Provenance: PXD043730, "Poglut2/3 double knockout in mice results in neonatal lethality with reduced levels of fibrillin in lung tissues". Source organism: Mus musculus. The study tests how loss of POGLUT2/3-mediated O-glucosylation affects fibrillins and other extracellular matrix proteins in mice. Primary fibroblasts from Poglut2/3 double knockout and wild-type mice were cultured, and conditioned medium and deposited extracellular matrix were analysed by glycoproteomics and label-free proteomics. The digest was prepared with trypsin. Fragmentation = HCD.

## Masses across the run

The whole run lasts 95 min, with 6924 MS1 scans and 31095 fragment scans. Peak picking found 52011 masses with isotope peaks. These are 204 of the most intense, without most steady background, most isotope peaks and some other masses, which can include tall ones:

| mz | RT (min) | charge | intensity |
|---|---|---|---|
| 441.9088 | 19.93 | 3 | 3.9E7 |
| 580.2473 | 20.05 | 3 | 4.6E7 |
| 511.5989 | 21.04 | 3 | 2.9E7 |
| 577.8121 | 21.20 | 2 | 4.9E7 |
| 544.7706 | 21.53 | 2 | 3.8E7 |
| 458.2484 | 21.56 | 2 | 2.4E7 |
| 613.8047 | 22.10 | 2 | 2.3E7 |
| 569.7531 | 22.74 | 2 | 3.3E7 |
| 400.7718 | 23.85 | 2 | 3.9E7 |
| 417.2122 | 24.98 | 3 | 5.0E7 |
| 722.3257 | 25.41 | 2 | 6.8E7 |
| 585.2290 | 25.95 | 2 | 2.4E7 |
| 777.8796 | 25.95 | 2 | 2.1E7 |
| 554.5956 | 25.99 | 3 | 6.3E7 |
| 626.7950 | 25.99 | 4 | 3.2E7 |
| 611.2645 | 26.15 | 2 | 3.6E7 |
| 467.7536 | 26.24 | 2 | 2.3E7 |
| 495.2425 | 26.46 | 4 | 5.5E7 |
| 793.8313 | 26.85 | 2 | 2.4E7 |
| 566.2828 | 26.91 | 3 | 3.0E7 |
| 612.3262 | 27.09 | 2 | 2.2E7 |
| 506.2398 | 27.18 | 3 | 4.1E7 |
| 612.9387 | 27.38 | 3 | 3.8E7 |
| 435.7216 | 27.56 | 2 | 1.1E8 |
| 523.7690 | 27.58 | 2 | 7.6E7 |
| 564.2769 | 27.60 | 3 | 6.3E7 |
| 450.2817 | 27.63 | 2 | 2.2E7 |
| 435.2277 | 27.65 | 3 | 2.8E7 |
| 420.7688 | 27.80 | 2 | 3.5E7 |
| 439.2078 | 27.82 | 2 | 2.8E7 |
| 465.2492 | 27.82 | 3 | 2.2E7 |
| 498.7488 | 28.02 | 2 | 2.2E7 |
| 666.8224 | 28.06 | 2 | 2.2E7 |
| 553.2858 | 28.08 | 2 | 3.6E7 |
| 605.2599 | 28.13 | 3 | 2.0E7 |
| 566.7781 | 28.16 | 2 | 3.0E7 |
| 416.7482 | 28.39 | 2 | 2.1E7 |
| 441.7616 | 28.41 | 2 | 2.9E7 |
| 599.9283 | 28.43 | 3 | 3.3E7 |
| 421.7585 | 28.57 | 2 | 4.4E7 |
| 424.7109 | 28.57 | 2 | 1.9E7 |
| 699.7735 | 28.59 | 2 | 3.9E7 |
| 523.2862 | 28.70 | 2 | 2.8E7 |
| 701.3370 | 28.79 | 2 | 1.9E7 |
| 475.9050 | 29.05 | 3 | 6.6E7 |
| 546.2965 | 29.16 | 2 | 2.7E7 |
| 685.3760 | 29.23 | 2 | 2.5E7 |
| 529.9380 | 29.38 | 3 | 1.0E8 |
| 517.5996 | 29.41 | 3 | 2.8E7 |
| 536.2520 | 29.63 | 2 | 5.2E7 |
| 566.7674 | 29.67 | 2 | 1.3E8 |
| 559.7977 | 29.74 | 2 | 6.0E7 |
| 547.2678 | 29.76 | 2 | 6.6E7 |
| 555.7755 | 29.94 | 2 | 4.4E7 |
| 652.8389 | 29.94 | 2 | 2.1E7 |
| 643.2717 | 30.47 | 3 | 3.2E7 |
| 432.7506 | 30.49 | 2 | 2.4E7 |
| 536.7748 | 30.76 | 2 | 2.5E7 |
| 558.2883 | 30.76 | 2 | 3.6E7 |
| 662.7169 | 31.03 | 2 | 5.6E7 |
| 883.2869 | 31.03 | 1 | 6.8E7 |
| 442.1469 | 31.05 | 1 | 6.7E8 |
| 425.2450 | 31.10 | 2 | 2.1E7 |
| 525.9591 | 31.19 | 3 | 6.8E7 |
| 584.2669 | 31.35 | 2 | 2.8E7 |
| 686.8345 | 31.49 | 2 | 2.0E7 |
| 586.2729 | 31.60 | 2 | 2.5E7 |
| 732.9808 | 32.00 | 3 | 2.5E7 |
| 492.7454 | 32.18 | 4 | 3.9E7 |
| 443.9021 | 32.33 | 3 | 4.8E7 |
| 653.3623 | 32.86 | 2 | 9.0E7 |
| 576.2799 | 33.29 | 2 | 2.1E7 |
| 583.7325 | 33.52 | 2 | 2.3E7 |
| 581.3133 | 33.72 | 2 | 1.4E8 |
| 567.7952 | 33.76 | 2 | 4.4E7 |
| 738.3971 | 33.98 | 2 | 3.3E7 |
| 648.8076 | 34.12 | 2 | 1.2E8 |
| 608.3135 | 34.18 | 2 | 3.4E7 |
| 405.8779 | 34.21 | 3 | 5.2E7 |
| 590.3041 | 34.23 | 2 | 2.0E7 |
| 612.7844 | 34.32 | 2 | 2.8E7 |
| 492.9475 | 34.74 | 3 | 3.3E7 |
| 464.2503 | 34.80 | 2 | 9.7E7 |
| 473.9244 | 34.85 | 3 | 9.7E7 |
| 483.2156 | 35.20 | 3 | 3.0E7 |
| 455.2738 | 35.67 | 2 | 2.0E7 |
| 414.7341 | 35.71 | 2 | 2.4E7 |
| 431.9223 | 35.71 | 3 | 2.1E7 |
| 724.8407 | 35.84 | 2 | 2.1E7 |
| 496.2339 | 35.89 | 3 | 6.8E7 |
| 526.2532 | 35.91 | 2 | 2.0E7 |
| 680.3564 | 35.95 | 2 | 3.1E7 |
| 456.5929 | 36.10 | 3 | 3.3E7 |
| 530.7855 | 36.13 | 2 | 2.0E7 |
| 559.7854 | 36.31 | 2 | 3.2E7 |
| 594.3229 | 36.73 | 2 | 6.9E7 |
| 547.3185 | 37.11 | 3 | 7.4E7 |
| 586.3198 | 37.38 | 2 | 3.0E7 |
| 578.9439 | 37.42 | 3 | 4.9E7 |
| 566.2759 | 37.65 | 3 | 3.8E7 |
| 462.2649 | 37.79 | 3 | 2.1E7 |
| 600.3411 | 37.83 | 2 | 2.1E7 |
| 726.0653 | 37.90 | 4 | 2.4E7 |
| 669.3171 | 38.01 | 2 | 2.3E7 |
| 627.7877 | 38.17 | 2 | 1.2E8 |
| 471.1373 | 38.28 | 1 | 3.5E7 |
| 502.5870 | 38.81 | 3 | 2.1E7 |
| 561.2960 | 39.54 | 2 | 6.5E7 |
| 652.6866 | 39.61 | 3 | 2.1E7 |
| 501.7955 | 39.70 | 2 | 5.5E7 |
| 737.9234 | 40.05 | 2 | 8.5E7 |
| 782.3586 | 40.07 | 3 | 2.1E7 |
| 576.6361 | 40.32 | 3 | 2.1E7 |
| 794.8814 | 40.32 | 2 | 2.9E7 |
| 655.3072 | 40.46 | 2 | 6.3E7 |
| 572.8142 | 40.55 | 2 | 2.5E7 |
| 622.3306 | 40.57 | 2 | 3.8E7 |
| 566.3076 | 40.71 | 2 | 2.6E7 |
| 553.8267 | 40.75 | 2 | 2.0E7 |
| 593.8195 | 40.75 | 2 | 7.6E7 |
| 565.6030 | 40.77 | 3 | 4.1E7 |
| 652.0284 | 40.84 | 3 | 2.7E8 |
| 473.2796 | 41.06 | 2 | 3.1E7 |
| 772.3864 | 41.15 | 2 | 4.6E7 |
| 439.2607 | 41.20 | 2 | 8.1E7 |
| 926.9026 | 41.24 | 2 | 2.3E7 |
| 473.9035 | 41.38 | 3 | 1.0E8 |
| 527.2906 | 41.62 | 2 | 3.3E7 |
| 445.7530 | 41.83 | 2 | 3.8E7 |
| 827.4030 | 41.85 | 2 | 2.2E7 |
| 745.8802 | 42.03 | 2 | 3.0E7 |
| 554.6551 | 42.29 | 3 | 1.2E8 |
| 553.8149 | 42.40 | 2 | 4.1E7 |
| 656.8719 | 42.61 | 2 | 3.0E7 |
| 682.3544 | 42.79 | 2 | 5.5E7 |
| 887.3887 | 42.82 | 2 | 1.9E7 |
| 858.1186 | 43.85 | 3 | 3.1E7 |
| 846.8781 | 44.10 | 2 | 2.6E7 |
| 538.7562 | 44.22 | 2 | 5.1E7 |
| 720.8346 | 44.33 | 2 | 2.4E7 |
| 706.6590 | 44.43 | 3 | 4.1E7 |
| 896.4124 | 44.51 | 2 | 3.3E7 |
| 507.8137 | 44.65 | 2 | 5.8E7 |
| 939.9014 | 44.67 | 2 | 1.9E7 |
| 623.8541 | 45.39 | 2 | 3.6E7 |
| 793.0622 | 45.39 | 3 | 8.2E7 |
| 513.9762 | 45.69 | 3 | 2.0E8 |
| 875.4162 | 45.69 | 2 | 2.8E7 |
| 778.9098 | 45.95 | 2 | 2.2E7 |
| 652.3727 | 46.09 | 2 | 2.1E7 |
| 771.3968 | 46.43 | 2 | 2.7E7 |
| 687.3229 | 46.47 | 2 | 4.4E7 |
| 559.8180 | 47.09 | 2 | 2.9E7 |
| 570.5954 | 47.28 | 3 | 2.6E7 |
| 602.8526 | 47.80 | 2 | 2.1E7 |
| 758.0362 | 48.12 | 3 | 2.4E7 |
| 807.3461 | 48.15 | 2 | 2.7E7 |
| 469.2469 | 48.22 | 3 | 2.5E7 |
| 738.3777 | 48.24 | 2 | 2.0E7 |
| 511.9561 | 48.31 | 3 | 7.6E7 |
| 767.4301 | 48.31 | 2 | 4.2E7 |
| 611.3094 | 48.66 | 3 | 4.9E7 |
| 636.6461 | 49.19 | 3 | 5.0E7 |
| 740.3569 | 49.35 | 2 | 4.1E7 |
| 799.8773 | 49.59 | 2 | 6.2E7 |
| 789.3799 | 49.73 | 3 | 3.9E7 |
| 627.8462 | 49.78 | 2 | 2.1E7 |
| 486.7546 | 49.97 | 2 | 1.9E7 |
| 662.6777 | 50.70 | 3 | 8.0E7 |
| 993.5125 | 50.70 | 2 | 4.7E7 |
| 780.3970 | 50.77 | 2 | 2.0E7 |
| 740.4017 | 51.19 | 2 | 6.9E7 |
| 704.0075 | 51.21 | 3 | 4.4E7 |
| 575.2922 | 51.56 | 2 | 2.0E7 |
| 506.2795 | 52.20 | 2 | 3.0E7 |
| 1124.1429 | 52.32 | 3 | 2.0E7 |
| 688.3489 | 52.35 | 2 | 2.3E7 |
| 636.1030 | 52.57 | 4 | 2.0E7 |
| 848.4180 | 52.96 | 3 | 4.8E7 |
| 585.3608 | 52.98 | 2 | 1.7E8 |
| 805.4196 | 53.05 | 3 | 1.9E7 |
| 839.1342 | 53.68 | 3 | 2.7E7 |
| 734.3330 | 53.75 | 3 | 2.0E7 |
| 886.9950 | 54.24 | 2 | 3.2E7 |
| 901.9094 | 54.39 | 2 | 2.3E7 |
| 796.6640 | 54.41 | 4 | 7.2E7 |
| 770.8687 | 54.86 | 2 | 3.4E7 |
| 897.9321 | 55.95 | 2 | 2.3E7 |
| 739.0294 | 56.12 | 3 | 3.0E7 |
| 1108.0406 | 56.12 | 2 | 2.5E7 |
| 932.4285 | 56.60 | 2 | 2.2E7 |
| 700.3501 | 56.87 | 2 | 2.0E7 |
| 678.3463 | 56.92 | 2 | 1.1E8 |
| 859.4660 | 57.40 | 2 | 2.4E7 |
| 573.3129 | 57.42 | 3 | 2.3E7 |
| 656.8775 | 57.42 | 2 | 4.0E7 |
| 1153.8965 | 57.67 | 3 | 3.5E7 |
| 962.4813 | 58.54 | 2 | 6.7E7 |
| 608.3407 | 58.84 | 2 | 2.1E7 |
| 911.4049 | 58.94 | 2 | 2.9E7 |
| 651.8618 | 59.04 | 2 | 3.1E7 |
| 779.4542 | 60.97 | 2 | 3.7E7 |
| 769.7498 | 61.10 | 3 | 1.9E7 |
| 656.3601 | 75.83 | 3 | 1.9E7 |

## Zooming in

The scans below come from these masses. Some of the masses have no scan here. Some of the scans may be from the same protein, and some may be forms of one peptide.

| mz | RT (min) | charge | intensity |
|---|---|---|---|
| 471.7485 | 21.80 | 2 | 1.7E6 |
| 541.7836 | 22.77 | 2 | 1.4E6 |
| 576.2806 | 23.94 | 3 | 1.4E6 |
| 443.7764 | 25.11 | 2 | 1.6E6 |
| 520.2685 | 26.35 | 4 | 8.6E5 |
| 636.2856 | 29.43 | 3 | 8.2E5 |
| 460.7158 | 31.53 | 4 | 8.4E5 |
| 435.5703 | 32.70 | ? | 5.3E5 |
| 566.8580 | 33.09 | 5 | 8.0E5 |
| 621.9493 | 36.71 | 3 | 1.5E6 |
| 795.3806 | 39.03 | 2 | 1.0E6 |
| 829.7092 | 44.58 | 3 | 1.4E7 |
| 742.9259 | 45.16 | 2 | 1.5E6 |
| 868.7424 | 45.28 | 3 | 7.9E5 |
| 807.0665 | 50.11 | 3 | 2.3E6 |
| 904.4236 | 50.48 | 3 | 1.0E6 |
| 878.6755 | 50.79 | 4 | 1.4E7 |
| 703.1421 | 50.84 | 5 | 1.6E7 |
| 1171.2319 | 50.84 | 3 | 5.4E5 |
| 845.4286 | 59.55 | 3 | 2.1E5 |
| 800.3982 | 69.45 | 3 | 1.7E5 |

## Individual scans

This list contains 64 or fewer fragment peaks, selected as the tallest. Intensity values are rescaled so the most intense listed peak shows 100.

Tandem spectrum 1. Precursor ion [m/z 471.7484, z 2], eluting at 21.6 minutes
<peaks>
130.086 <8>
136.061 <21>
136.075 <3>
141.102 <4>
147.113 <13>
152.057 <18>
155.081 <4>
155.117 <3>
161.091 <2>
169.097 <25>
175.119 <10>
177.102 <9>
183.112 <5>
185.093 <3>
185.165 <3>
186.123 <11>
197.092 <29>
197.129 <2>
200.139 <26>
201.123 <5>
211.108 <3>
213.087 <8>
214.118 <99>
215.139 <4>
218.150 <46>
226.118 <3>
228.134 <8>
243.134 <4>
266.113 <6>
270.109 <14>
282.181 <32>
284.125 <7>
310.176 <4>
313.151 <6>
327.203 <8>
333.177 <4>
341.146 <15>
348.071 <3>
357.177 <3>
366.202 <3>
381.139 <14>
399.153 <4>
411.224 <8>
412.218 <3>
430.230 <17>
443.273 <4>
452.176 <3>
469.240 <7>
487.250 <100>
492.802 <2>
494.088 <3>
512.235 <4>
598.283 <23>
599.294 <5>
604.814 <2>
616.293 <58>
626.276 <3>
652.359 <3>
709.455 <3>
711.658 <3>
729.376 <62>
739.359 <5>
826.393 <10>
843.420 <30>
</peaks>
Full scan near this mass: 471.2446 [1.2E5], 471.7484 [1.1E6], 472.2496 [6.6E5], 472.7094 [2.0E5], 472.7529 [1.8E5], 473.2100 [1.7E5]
Proposed peptide: VNIEVPNAS - very weak or VNEIVPNAS - very weak
Two adjacent residues could be the other way round.
Fragment annotation, taking the likeliest candidate:
186.123 a2
197.092 b2-NH3
197.129 int. VP
200.139 int. NI-CO
214.118 b2
215.139 int. IE-CO
228.134 int. NI
243.134 int. IE
310.176 b3-NH3
327.203 b3
357.177 int. NIE
469.240 y5-H2O
487.250 y5
598.283 y6-H2O
616.293 y6
729.376 y7
826.393 y8-NH3
843.420 y8

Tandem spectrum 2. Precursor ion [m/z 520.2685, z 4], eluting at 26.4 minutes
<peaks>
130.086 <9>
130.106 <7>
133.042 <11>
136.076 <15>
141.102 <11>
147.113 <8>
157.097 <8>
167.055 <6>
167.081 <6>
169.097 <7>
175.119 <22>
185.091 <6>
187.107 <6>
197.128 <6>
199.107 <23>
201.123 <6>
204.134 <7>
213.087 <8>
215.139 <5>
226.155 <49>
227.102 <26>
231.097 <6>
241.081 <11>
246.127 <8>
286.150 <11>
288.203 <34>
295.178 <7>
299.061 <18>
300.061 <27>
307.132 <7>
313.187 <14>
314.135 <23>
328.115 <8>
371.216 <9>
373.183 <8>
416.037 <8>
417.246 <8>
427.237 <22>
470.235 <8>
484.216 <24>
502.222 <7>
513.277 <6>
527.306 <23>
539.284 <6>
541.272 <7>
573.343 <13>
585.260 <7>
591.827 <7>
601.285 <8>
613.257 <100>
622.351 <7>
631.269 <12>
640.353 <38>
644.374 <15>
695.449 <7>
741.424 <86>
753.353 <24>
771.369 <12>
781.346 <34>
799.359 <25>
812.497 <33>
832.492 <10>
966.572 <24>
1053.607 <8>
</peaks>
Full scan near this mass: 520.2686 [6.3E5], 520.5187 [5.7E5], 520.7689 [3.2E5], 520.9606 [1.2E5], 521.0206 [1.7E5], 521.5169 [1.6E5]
Proposed peptide: EESREPAPESPKPAGVEIR - very strong
Source protein: Dihydropyrimidinase-like 3 (Dpysl3, E9PWE8)
Fragment annotation:
141.102 int. PA-CO
157.097 int. GV
167.081 int. SP-H2O
169.097 int. PA
175.119 y1
185.091 int. SP
199.107 int. EP-CO
226.155 int. PK
227.102 int. EP
231.097 a2
241.081 b2-H2O
286.150 int. RE
288.203 y2
295.178 int. SPK-H2O
307.132 b5-H2O(2+)
313.187 int. SPK
314.135 int. PES
328.115 b3-H2O
371.216 y7(2+)
373.183 int. ESR
417.246 y3
427.237 y12(3+)
470.235 int. SREP
484.216 b4-H2O
502.222 b4
527.306 y10(2+)
539.284 int. PESPK
591.827 y11(2+)
613.257 b5-H2O
631.269 b5
640.353 y12(2+)
644.374 y6
741.424 y7
781.346 b7-H2O
799.359 b7
966.572 y9
1053.607 y10

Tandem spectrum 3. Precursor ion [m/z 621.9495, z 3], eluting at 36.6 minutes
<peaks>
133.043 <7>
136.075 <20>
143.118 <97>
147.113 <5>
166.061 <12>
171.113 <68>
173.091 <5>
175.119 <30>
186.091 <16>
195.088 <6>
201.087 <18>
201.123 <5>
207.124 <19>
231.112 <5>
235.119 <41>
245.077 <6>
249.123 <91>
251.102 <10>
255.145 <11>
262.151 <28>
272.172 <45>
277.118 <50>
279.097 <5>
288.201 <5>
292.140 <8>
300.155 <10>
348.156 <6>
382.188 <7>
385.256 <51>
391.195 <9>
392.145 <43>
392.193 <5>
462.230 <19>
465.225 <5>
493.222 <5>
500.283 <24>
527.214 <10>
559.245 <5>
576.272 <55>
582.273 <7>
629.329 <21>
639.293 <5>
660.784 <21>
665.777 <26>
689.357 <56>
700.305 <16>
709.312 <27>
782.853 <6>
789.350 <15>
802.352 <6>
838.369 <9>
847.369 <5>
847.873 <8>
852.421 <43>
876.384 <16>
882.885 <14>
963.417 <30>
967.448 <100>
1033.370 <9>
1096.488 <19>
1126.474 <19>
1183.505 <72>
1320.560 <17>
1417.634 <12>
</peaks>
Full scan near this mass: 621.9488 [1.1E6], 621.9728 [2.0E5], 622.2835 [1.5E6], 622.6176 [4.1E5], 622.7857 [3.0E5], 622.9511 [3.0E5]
Proposed peptide: VAEFPHGYSSC(+57.02)EDIPR - very strong
Source protein: Peroxidasin homolog (Pxdn, Q3UQ28)
Fragment annotation:
133.043 Imm-C(cam)
136.075 Imm-Y
143.118 a2
171.113 b2
173.091 int. AE-CO
175.119 y1
195.088 int. HG
201.087 int. AE
207.124 int. PH-CO
235.119 int. PH
245.077 int. ED
249.123 int. EF-CO
251.102 int. YS
255.145 y2-NH3
272.172 y2
277.118 int. EF
292.140 int. PHG
300.155 b3
348.156 int. AEF
382.188 int. FPH
385.256 y3
500.283 y4
629.329 y5
660.784 y11(2+)
700.305 y12-H2O(2+)
709.312 y12(2+)
782.853 y13(2+)
789.350 y6
838.369 y14-H2O(2+)
847.369 y14(2+)
847.873 y14(2+) isotope
876.384 y7
882.885 y15(2+)
963.417 y8
1126.474 y9
1183.505 y10
1320.560 y11

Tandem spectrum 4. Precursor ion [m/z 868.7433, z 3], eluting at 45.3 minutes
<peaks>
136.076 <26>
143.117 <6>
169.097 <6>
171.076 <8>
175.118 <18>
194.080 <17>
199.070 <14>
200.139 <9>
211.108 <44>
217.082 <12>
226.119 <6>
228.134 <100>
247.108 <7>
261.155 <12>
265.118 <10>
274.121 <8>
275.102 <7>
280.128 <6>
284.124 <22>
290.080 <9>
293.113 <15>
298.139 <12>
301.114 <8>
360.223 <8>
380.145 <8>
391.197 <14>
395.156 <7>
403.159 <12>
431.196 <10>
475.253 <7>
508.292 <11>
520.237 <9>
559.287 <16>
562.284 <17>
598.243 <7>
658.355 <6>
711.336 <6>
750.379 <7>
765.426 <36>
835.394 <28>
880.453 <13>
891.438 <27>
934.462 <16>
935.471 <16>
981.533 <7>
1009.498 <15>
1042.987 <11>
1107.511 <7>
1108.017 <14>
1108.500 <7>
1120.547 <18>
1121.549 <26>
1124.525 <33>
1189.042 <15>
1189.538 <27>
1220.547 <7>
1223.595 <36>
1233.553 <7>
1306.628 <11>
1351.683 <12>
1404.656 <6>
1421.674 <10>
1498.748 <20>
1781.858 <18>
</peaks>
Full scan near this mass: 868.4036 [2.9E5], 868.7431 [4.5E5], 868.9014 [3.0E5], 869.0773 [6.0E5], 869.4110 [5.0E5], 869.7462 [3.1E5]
Proposed peptide: VQYESSEPADFKVDEDGTVYAVR - very strong
Source protein: Cadherin-2 (Cdh2, P15116)
Fragment annotation:
136.076 Imm-Y
169.097 int. PA
175.118 y1
199.070 int. ES-H2O
200.139 a2
211.108 b2-NH3
217.082 int. ES
228.134 b2
265.118 int. YE-CO
275.102 int. YE-H2O
280.128 int. EPA-H2O
284.124 int. PAD
293.113 int. YE
298.139 int. EPA
380.145 int. YES
391.197 b3
508.292 y4
520.237 b4
559.287 int. PADFK
658.355 int. PADFKV
765.426 y7
880.453 y8
891.438 y16(2+)
1009.498 y9
1042.987 y19(2+)
1107.511 y20(2+)
1108.017 y20(2+) isotope
1124.525 y10
1189.042 y21(2+)
1189.538 y21(2+) isotope
1223.595 y11
1351.683 y12
1498.748 y13
1781.858 y16

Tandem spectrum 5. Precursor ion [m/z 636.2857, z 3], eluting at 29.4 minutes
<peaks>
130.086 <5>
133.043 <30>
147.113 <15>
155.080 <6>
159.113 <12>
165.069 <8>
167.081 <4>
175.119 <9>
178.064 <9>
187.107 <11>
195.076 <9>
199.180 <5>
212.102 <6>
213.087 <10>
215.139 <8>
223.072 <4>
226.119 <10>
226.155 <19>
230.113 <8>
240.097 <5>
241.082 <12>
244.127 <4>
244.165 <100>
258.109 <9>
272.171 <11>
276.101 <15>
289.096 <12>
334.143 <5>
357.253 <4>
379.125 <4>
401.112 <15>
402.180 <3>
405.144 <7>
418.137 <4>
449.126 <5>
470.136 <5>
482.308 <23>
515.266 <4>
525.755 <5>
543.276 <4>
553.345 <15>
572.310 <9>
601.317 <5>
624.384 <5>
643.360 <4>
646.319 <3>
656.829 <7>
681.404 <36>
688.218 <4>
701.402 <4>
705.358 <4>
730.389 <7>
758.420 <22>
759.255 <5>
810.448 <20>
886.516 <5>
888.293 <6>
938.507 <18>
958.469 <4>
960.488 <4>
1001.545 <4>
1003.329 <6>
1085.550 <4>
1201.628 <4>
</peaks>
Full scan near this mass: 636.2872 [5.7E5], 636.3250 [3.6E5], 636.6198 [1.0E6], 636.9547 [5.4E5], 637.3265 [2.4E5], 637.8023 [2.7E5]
Proposed peptide: QEC(+57.02)C(+57.02)QAEDKGAC(+57.02)LLPK - very strong
Source protein: Albumin (ALB, P02769, Bos taurus), a common contaminant
Fragment annotation:
130.086 y1-NH3
133.043 Imm-C(cam)
147.113 y1
226.155 y2-H2O
230.113 a2
240.097 b2-H2O
241.082 b2-NH3
244.165 y2
258.109 b2
289.096 int. GAC(+57.02)
357.253 y3
401.112 b3-NH3
402.180 int. GAC(+57.02)L
418.137 b3
449.126 int. C(+57.02)C(+57.02)Q
601.317 y11(2+)
656.829 y12-NH3(2+)
688.218 b5-H2O
701.402 y6
758.420 y7
759.255 b6-H2O
886.516 y8
888.293 b7-H2O
1001.545 y9
1003.329 b8-H2O
1201.628 y11

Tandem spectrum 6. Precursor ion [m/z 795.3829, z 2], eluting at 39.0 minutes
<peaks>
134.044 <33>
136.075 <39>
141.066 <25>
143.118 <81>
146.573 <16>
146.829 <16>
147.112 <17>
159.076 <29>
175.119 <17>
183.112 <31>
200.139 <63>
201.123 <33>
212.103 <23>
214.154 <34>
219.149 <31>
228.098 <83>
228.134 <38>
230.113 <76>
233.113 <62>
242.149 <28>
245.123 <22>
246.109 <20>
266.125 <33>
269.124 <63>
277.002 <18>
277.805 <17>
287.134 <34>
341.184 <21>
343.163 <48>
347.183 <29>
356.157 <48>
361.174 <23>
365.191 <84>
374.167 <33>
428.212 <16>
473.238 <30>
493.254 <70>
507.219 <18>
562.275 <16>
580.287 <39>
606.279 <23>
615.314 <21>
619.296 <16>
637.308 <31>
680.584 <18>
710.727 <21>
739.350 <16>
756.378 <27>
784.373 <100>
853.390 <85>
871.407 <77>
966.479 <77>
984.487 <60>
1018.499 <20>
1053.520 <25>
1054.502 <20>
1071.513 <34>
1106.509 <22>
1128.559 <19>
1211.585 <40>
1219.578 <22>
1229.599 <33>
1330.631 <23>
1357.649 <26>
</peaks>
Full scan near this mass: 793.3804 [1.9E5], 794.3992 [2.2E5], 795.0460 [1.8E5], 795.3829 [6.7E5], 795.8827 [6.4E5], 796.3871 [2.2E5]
Proposed peptide: NLHQSGFSLSGTQVD - very strong
Source protein: Dihydropyrimidinase-related protein 3 (Dpysl3, Q62188)
Fragment annotation:
134.044 y1
141.066 int. GT-H2O
159.076 int. GT
183.112 int. SL-H2O
200.139 a2
201.123 int. SL
212.103 int. TQ-H2O
228.098 int. SGT-H2O
228.134 b2
230.113 int. TQ
233.113 y2
246.109 int. SGT
266.125 int. HQ
269.124 int. GTQ-H2O
287.134 int. GTQ
343.163 y3-H2O
347.183 b3-H2O
361.174 y3
365.191 b3
374.167 int. SGTQ
493.254 b4
562.275 b5-H2O
580.287 b5
606.279 y6
619.296 b6-H2O
637.308 b6
756.378 a7
784.373 b7
853.390 b8-H2O
871.407 b8
966.479 b9-H2O
984.487 b9
1053.520 b10-H2O
1054.502 b10-NH3
1071.513 b10
1128.559 b11
1211.585 b12-H2O
1229.599 b12
1357.649 b13

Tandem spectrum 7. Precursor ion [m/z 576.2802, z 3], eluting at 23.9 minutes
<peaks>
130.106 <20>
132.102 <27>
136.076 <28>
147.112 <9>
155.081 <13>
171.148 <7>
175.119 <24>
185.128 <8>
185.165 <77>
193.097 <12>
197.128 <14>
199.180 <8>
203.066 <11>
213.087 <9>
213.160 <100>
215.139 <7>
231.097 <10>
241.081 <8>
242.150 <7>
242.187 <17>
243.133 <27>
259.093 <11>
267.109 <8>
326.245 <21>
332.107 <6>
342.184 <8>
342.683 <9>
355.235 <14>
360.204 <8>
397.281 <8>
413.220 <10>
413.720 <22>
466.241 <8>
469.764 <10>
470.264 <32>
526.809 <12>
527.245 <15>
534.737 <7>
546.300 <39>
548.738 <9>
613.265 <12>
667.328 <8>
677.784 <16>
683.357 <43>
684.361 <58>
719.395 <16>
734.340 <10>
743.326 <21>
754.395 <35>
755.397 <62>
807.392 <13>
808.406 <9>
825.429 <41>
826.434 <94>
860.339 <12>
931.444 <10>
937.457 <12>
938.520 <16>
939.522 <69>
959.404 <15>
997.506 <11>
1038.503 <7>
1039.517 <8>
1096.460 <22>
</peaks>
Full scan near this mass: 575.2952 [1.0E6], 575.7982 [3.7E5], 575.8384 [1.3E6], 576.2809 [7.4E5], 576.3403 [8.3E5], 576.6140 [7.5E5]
Proposed peptide: LKSDEDQERVHEEL - strong
Source protein: Peptidyl-prolyl cis-trans isomerase FKBP10 (Fkbp10, Q61576)
Fragment annotation:
132.102 y1
242.187 b2
243.133 y2-H2O
527.245 y4
743.326 y12(2+)
1039.517 y8
Likely co-fragmented peptide: VLIAAHGNSLR [z=2] - y1 175.119, b2 213.160, b3 326.245, b4 397.281, y5 546.300, y6 683.357, y7 754.395, y8 825.429, y9 938.520

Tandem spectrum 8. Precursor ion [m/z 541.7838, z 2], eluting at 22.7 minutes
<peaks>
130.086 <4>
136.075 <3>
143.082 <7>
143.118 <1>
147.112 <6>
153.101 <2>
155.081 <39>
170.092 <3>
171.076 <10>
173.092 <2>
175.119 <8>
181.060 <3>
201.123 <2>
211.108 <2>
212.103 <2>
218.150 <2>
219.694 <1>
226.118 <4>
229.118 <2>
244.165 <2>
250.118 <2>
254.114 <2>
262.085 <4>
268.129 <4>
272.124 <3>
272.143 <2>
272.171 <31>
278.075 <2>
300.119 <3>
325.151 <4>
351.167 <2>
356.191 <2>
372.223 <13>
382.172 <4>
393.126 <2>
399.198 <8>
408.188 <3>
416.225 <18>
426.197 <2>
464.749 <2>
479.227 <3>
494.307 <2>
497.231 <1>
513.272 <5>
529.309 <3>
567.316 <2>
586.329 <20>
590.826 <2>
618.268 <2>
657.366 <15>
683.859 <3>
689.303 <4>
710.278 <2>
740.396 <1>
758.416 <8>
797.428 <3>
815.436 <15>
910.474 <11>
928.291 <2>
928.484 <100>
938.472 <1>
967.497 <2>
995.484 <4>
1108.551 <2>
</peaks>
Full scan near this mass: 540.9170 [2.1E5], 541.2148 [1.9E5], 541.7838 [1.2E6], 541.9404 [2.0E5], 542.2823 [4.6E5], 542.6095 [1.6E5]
Proposed peptide: DGVPGQERPK - weak
Source protein: Microtubule-associated protein (Map4, A0A0G2JFH2), if the peptide is right
Fragment annotation:
130.086 y1-NH3
147.112 y1
244.165 y2
254.114 b3-H2O
272.124 b3
351.167 b4-H2O
408.188 b5-H2O
426.197 b5
529.309 y4
657.366 y5

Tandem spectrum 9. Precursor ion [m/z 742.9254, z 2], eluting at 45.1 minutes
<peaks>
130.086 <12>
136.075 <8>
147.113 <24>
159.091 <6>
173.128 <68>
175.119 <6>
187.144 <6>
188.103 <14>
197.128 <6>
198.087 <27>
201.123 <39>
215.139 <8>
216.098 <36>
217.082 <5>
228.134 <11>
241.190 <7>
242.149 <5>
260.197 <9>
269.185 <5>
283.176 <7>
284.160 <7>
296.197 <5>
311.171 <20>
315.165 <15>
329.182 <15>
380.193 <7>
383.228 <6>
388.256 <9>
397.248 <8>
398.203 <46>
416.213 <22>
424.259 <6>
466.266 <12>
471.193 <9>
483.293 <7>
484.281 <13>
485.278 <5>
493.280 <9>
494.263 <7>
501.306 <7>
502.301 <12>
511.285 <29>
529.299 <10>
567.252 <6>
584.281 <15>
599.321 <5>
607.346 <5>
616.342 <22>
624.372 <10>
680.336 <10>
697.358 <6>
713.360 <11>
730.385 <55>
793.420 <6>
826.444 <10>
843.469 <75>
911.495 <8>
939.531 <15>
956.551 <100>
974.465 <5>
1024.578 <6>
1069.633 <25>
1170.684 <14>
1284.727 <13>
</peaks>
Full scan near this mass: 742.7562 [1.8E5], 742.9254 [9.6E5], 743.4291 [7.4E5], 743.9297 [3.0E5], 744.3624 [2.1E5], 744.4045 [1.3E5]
Proposed peptide: SLNTLLLNNNQIK - very strong
Source protein: Peroxidasin homolog (Pxdn, Q3UQ28)
Fragment annotation:
130.086 y1-NH3
147.113 y1
173.128 a2
187.144 int. TL-CO
188.103 int. NT-CO
197.128 int. TL-H2O
198.087 int. NT-H2O
201.123 b2
215.139 int. TL
216.098 int. NT
228.134 int. LN
242.149 int. QI
260.197 y2
311.171 int. LNT-H2O
315.165 b3
329.182 int. LNT
388.256 y3
398.203 b4-H2O
416.213 b4
471.193 int. NNNQ
501.306 a5
502.301 y4
511.285 b5-H2O
529.299 b5
599.321 y5-NH3
616.342 y5
624.372 b6-H2O
713.360 y6-NH3
730.385 y6
826.444 y7-NH3
843.469 y7
939.531 y8-NH3
956.551 y8
1069.633 y9
1170.684 y10
1284.727 y11

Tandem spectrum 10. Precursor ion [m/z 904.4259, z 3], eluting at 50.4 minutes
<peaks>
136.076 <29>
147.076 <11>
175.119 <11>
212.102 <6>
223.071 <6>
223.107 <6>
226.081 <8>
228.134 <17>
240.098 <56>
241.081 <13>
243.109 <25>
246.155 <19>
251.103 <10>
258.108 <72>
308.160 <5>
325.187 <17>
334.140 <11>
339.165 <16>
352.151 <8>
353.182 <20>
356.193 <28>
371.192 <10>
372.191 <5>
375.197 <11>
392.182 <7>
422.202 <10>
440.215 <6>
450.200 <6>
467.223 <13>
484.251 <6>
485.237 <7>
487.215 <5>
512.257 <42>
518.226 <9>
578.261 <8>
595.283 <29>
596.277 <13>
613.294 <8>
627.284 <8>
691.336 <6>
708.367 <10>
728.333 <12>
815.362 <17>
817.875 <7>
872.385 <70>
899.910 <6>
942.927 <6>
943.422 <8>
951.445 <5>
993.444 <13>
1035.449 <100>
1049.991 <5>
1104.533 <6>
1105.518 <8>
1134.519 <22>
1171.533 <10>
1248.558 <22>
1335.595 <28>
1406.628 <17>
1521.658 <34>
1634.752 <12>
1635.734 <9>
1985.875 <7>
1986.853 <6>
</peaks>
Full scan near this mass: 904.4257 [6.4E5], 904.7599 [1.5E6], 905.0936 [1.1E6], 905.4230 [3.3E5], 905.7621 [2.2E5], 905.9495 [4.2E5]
Proposed peptide: EQINQLTSYIDASNVYGSTDHEAR - very strong
Source protein: Peroxidasin homolog (Pxdn, Q3UQ28)
Fragment annotation:
136.076 Imm-Y
175.119 y1
223.107 int. SY-CO
228.134 int. IN
240.098 b2-H2O
241.081 b2-NH3
243.109 int. NQ
246.155 y2
251.103 int. SY
258.108 b2
334.140 int. TSY-H2O
352.151 int. TSY
353.182 b3-H2O
356.193 int. QIN
371.192 b3
372.191 int. ASNV
375.197 y3
392.182 int. YID
467.223 b4-H2O
484.251 int. QINQ
485.237 b4
512.257 y4
518.226 y9(2+)
595.283 b5-H2O
613.294 b5
627.284 y5
708.367 b6-H2O
728.333 y6
815.362 y7
817.875 y15(2+)
872.385 y8
942.927 y17(2+)
943.422 y17(2+) isotope
993.444 y18(2+)
1035.449 y9
1049.991 y19(2+)
1134.519 y10
1248.558 y11
1335.595 y12
1406.628 y13
1521.658 y14
1634.752 y15
1985.875 y18

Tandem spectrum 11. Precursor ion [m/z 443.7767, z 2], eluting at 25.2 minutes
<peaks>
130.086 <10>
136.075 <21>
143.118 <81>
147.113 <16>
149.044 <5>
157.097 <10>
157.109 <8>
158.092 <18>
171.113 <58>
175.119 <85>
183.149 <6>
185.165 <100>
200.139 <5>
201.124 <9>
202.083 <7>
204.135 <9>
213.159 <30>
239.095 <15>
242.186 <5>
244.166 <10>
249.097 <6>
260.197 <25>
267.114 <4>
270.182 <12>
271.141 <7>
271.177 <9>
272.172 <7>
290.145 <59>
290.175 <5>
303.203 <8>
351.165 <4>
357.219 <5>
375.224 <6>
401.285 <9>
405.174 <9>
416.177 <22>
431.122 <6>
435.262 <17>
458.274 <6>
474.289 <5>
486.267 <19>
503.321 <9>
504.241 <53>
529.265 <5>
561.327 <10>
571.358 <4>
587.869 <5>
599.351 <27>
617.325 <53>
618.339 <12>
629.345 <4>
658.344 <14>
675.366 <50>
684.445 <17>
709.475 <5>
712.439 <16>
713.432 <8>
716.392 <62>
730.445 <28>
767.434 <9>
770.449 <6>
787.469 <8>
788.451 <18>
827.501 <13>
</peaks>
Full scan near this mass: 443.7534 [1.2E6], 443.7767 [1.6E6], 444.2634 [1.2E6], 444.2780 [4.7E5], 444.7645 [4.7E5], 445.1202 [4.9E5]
Proposed peptide: RLSELLR - very strong
Source protein: Heat shock protein HSP 90-beta (Hsp90ab1, P11499) (or a close relative)
Fragment annotation:
157.109 y1-H2O
158.092 y1-NH3
175.119 y1
271.177 y2-NH3
401.285 y3
435.262 p-NH3(2+)
458.274 a4
486.267 b4
571.358 a5
599.351 b5
684.445 a6
712.439 b6
730.445 y6
Likely co-fragmented peptide: VINSVDIK [z=2] - y1 147.113, b2 213.159, y2 260.197, y3 375.224, y4 474.289, y5 561.327, y6 675.366, y7 788.451

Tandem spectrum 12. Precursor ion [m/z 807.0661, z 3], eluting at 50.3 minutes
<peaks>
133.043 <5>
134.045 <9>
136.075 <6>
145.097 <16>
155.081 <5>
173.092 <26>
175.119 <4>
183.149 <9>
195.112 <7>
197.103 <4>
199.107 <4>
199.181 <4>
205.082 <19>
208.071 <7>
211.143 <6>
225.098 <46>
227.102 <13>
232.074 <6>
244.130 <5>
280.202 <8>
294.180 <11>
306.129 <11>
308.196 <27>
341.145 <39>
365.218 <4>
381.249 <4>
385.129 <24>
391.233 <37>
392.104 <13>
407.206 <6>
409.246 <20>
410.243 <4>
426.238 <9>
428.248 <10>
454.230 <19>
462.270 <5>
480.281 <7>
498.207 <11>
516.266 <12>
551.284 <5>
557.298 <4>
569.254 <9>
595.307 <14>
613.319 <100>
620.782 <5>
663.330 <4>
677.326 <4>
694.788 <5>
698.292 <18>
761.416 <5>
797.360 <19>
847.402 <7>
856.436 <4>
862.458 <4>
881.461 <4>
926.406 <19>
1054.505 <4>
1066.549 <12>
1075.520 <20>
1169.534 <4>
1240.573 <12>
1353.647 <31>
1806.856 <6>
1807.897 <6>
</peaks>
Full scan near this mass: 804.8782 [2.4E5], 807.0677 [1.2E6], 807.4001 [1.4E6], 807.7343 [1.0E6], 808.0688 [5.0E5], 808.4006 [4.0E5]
Proposed peptide: SHC(+57.02)IAEVEKDAIPENLPPLTAD - very strong
Source protein: Albumin (ALB, P02769, Bos taurus), a common contaminant
Fragment annotation:
133.043 Imm-C(cam)
134.045 y1
145.097 int. TA-CO
155.081 int. TA-H2O
173.092 int. TA
183.149 int. IP-CO
195.112 int. PP
197.103 a2
199.107 int. PE-CO
205.082 y2
211.143 int. IP
225.098 b2
227.102 int. PE
244.130 int. KD
306.129 y3
308.196 int. LPP
341.145 int. PEN
385.129 b3
409.246 int. PPLT
428.248 int. KDAI
454.230 int. IPEN
480.281 int. PPLTA
516.266 y5
551.284 int. PENLP
569.254 b5
595.307 y6-H2O
613.319 y6
620.782 b11(2+)
677.326 b12(2+)
698.292 b6
797.360 b7
847.402 b15(2+)
926.406 b8
1054.505 b9
1066.549 y10
1169.534 b10
1353.647 b12
1806.856 b16

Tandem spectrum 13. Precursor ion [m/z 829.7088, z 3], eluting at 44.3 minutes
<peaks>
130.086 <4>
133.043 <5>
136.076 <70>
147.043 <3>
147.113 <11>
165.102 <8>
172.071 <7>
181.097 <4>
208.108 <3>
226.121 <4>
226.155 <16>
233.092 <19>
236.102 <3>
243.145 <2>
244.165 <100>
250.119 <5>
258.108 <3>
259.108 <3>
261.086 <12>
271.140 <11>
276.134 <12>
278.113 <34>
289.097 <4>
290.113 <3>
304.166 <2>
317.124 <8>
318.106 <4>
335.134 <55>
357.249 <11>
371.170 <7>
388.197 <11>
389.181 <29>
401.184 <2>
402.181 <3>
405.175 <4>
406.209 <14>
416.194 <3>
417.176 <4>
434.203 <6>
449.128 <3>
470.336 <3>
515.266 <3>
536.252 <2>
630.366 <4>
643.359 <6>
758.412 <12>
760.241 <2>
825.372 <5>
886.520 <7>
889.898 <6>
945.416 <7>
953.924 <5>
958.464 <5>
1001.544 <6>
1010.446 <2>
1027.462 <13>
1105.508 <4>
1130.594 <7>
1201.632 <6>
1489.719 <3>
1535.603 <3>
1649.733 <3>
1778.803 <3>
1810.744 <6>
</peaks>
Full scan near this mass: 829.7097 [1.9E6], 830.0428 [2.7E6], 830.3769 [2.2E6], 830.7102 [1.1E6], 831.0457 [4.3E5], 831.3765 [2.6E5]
Against scan 5, this peptide measures about 580.27 Da heavier. Recurring here: that scan's y1, y2, y3, y7, y8, y9 and y11.
Proposed peptide: YNGVFQEC(+57.02)C(+57.02)QAEDKGAC(+57.02)LLPK - very strong
Source protein: Albumin (ALB, P02769, Bos taurus), a common contaminant
Fragment annotation:
130.086 y1-NH3
133.043 Imm-C(cam)
136.076 Imm-Y
147.113 y1
172.071 int. NG
226.155 y2-H2O
244.165 y2
250.119 a2
258.108 int. QE
261.086 b2-NH3
271.140 int. NGV
276.134 int. FQ
278.113 b2
289.097 int. C(+57.02)Q
304.166 int. GVF
317.124 b3-H2O
318.106 b3-NH3
335.134 b3
357.249 y3
402.181 int. GAC(+57.02)L
405.175 int. FQE
406.209 a4
416.194 b4-H2O
417.176 b4-NH3
434.203 b4
449.128 int. C(+57.02)C(+57.02)Q
470.336 y4
630.366 y5
758.412 y7
825.372 y14(2+)
886.520 y8
889.898 y15(2+)
945.416 y16-NH3(2+)
953.924 y16(2+)
1001.544 y9
1027.462 y17(2+)
1105.508 y19(2+)
1130.594 y10
1201.632 y11
1489.719 y13
1649.733 y14
1778.803 y15

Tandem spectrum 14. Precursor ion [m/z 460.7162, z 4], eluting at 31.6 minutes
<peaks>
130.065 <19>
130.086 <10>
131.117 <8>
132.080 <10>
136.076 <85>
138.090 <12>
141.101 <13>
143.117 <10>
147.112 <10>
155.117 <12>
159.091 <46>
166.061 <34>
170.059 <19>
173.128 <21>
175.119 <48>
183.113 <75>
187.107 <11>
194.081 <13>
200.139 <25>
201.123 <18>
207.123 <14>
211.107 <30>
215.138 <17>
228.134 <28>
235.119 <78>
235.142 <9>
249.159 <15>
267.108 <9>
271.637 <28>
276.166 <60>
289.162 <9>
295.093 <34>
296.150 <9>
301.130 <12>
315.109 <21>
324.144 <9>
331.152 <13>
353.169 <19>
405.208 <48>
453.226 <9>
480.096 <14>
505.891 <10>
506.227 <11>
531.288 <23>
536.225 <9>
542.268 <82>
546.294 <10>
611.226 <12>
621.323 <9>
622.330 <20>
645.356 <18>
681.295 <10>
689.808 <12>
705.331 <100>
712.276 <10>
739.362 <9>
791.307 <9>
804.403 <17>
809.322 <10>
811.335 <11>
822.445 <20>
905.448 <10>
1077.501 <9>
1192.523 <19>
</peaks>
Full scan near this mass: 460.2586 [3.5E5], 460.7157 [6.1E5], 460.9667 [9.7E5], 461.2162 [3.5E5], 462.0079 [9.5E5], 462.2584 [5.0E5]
Proposed peptide: LNPHWDGDTVYHETR - very strong
Source protein: Peroxidasin homolog (Pxdn, Q3UQ28)
Fragment annotation:
136.076 Imm-Y
159.091 Imm-W
173.128 int. TV-CO
175.119 y1
183.113 int. TV-H2O
200.139 a2
201.123 int. TV
207.123 int. PH-CO
211.107 b2-NH3
228.134 b2
235.119 int. PH
267.108 int. HE
271.637 y4(2+)
276.166 y2
296.150 int. HW-CO
301.130 int. YH
324.144 int. HW
353.169 y5(2+)
405.208 y3
453.226 y7(2+)
505.891 y12(3+)
506.227 y12(3+) isotope
536.225 int. PHWD
542.268 y4
681.295 y11-NH3(2+)
689.808 y11(2+)
705.331 y5
804.403 y6
905.448 y7
1077.501 y9
1192.523 y10

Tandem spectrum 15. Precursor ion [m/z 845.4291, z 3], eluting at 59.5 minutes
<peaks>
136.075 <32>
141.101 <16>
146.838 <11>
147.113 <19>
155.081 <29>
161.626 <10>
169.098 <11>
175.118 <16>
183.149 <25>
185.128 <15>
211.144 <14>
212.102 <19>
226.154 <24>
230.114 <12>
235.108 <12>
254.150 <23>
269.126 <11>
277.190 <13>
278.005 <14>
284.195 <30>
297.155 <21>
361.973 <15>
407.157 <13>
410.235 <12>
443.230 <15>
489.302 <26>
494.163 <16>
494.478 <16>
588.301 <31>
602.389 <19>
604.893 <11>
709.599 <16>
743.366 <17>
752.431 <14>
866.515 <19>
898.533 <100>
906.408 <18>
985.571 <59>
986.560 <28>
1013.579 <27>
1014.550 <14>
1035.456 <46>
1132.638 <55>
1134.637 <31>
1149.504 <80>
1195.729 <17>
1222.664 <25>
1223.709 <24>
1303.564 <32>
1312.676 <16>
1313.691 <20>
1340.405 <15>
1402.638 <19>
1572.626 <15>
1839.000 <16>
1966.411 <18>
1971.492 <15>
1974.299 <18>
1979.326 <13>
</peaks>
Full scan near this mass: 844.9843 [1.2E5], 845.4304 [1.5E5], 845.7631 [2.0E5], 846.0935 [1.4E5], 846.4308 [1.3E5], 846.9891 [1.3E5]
Proposed peptide: DGDRLWYENPGVFSPAQLTQLK - strong
Source protein: Peroxidasin homolog (Pxdn, Q3UQ28)
Fragment annotation:
136.075 Imm-Y
147.113 y1
254.150 int. PGV
269.126 int. NPG
297.155 int. PAQ
407.157 int. YEN
489.302 y4
602.389 y5
898.533 y8
906.408 b7
985.571 y9
1035.456 b8
1132.638 y10
1149.504 b9
1303.564 b11
1402.638 b12

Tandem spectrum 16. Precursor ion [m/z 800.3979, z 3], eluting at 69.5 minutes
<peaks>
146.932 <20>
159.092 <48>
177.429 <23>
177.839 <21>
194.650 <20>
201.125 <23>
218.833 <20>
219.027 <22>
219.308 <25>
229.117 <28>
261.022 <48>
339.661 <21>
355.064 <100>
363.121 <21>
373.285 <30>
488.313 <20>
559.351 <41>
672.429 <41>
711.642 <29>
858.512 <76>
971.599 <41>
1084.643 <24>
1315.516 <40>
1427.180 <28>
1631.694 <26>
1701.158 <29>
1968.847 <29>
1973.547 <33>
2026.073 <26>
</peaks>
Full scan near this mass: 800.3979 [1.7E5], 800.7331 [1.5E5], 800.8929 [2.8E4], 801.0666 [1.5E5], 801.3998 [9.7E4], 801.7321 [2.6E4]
Proposed peptide: LDSNALHC(+57.02)DC(+57.02)EILWLADLLK - strong
Source protein: Peroxidasin homolog (Pxdn, Q3UQ28)
Fragment annotation:
159.092 Imm-W
201.125 a2
229.117 b2
373.285 y3
488.313 y4
559.351 y5
672.429 y6
858.512 y7
971.599 y8
1315.516 b11

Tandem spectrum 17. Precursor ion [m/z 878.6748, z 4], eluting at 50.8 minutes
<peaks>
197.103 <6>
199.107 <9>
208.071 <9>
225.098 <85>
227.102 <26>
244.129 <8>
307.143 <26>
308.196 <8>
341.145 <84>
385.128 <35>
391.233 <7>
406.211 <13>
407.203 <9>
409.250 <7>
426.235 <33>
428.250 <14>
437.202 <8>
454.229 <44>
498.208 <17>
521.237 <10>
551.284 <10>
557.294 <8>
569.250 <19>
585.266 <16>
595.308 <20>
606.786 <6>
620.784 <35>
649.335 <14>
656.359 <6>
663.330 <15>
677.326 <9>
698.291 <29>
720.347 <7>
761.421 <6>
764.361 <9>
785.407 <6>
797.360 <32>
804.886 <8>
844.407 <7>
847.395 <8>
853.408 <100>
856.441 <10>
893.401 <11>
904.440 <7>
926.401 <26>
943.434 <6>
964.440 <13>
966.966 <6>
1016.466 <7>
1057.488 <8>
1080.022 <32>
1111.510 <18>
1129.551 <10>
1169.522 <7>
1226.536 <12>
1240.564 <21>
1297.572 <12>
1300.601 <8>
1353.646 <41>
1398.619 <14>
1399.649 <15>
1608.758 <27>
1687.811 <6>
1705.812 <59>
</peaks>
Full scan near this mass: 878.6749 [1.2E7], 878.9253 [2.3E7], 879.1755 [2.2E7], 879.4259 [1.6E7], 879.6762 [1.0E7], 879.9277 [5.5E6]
Relative to scan 12, this peptide measures about 1092.49 Da heavier. Shared peaks include scan 12's b6, b7, b8, b10, b11(2+), b12, b12(2+) and b15(2+). Moved by the same mass: that scan's y1 to 1226.536 (y10 here), y2 to 1297.572 (y11 here), y3 to 1398.619 (y12 here), y5 to 1608.758 (y14 here), y6 to 1705.812 (y15 here).
Proposed peptide: SHC(+57.02)IAEVEKDAIPENLPPLTADFAEDKDVC(+57.02)K - very strong
Source protein: Albumin (ALB, P02769, Bos taurus), a common contaminant
Fragment annotation:
197.103 a2
199.107 int. PE-CO
225.098 b2
227.102 int. PE
244.129 int. KD
307.143 y2
308.196 int. LPP
341.145 int. PEN
385.128 b3
406.211 y3
428.250 int. KDAI
454.229 int. IPEN
498.208 b4
521.237 y4
551.284 int. PENLP
569.250 b5
585.266 b10(2+)
595.308 int. PPLTAD
620.784 b11(2+)
649.335 y5
677.326 b12(2+)
698.291 b6
720.347 y19(3+)
764.361 y6
797.360 b7
804.886 y14(2+)
844.407 y15-H2O(2+)
847.395 b15(2+)
853.408 y15(2+)
893.401 y7
926.401 b8
964.440 y8
966.966 y17(2+)
1080.022 y19(2+)
1111.510 y9
1169.522 b10
1226.536 y10
1240.564 b11
1297.572 y11
1353.646 b12
1398.619 y12
1608.758 y14
1687.811 y15-H2O
1705.812 y15

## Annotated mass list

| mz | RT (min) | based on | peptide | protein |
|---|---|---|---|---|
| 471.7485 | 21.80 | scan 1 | VNIEVPNAS (only a guess) | - |
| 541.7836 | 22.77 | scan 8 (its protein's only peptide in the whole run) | DGVPGQERPK (uncertain) | Map4, if the peptide is right (rests on one peptide) |
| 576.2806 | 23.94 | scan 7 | LKSDEDQERVHEEL | Fkbp10 |
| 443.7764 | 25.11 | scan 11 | RLSELLR | Hsp90ab1 (or a close relative) |
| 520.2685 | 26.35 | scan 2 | EESREPAPESPKPAGVEIR | Dpysl3 |
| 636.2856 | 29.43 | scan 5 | QEC(+57.02)C(+57.02)QAEDKGAC(+57.02)LLPK | ALB of Bos taurus, a contaminant |
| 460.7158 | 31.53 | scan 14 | LNPHWDGDTVYHETR | Pxdn |
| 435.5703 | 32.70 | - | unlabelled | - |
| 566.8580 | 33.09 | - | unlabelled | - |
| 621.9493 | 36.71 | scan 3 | VAEFPHGYSSC(+57.02)EDIPR | Pxdn |
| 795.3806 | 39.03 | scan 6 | NLHQSGFSLSGTQVD | Dpysl3 |
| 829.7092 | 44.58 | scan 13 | YNGVFQEC(+57.02)C(+57.02)QAEDKGAC(+57.02)LLPK | ALB of Bos taurus, a contaminant |
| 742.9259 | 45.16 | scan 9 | SLNTLLLNNNQIK | Pxdn |
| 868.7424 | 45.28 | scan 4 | VQYESSEPADFKVDEDGTVYAVR | Cdh2 |
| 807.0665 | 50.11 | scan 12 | SHC(+57.02)IAEVEKDAIPENLPPLTAD | ALB of Bos taurus, a contaminant |
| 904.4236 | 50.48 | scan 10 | EQINQLTSYIDASNVYGSTDHEAR | Pxdn |
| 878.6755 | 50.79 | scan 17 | SHC(+57.02)IAEVEKDAIPENLPPLTADFAEDKDVC(+57.02)K | ALB of Bos taurus, a contaminant |
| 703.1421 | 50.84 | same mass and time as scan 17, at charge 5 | SHC(+57.02)IAEVEKDAIPENLPPLTADFAEDKDVC(+57.02)K | ALB of Bos taurus, a contaminant |
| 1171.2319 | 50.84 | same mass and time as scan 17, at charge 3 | SHC(+57.02)IAEVEKDAIPENLPPLTADFAEDKDVC(+57.02)K | ALB of Bos taurus, a contaminant |
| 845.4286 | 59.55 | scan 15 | DGDRLWYENPGVFSPAQLTQLK | Pxdn |
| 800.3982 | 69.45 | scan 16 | LDSNALHC(+57.02)DC(+57.02)EILWLADLLK | Pxdn |

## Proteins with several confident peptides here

- Scans 3, 9, 10, 14, 15 and 16: 6 peptides of Peroxidasin homolog (Pxdn, Q3UQ28). These scans cover residues 84-96, 186-205, 898-921, 1002-1016, 1242-1263 and 1288-1303 of its 1475 residues.
- Scans 5, 12, 13 and 17: 4 peptides of Albumin (ALB, P02769, Bos taurus), a common contaminant. These scans cover residues 184-204 and 310-340 of its 607 residues.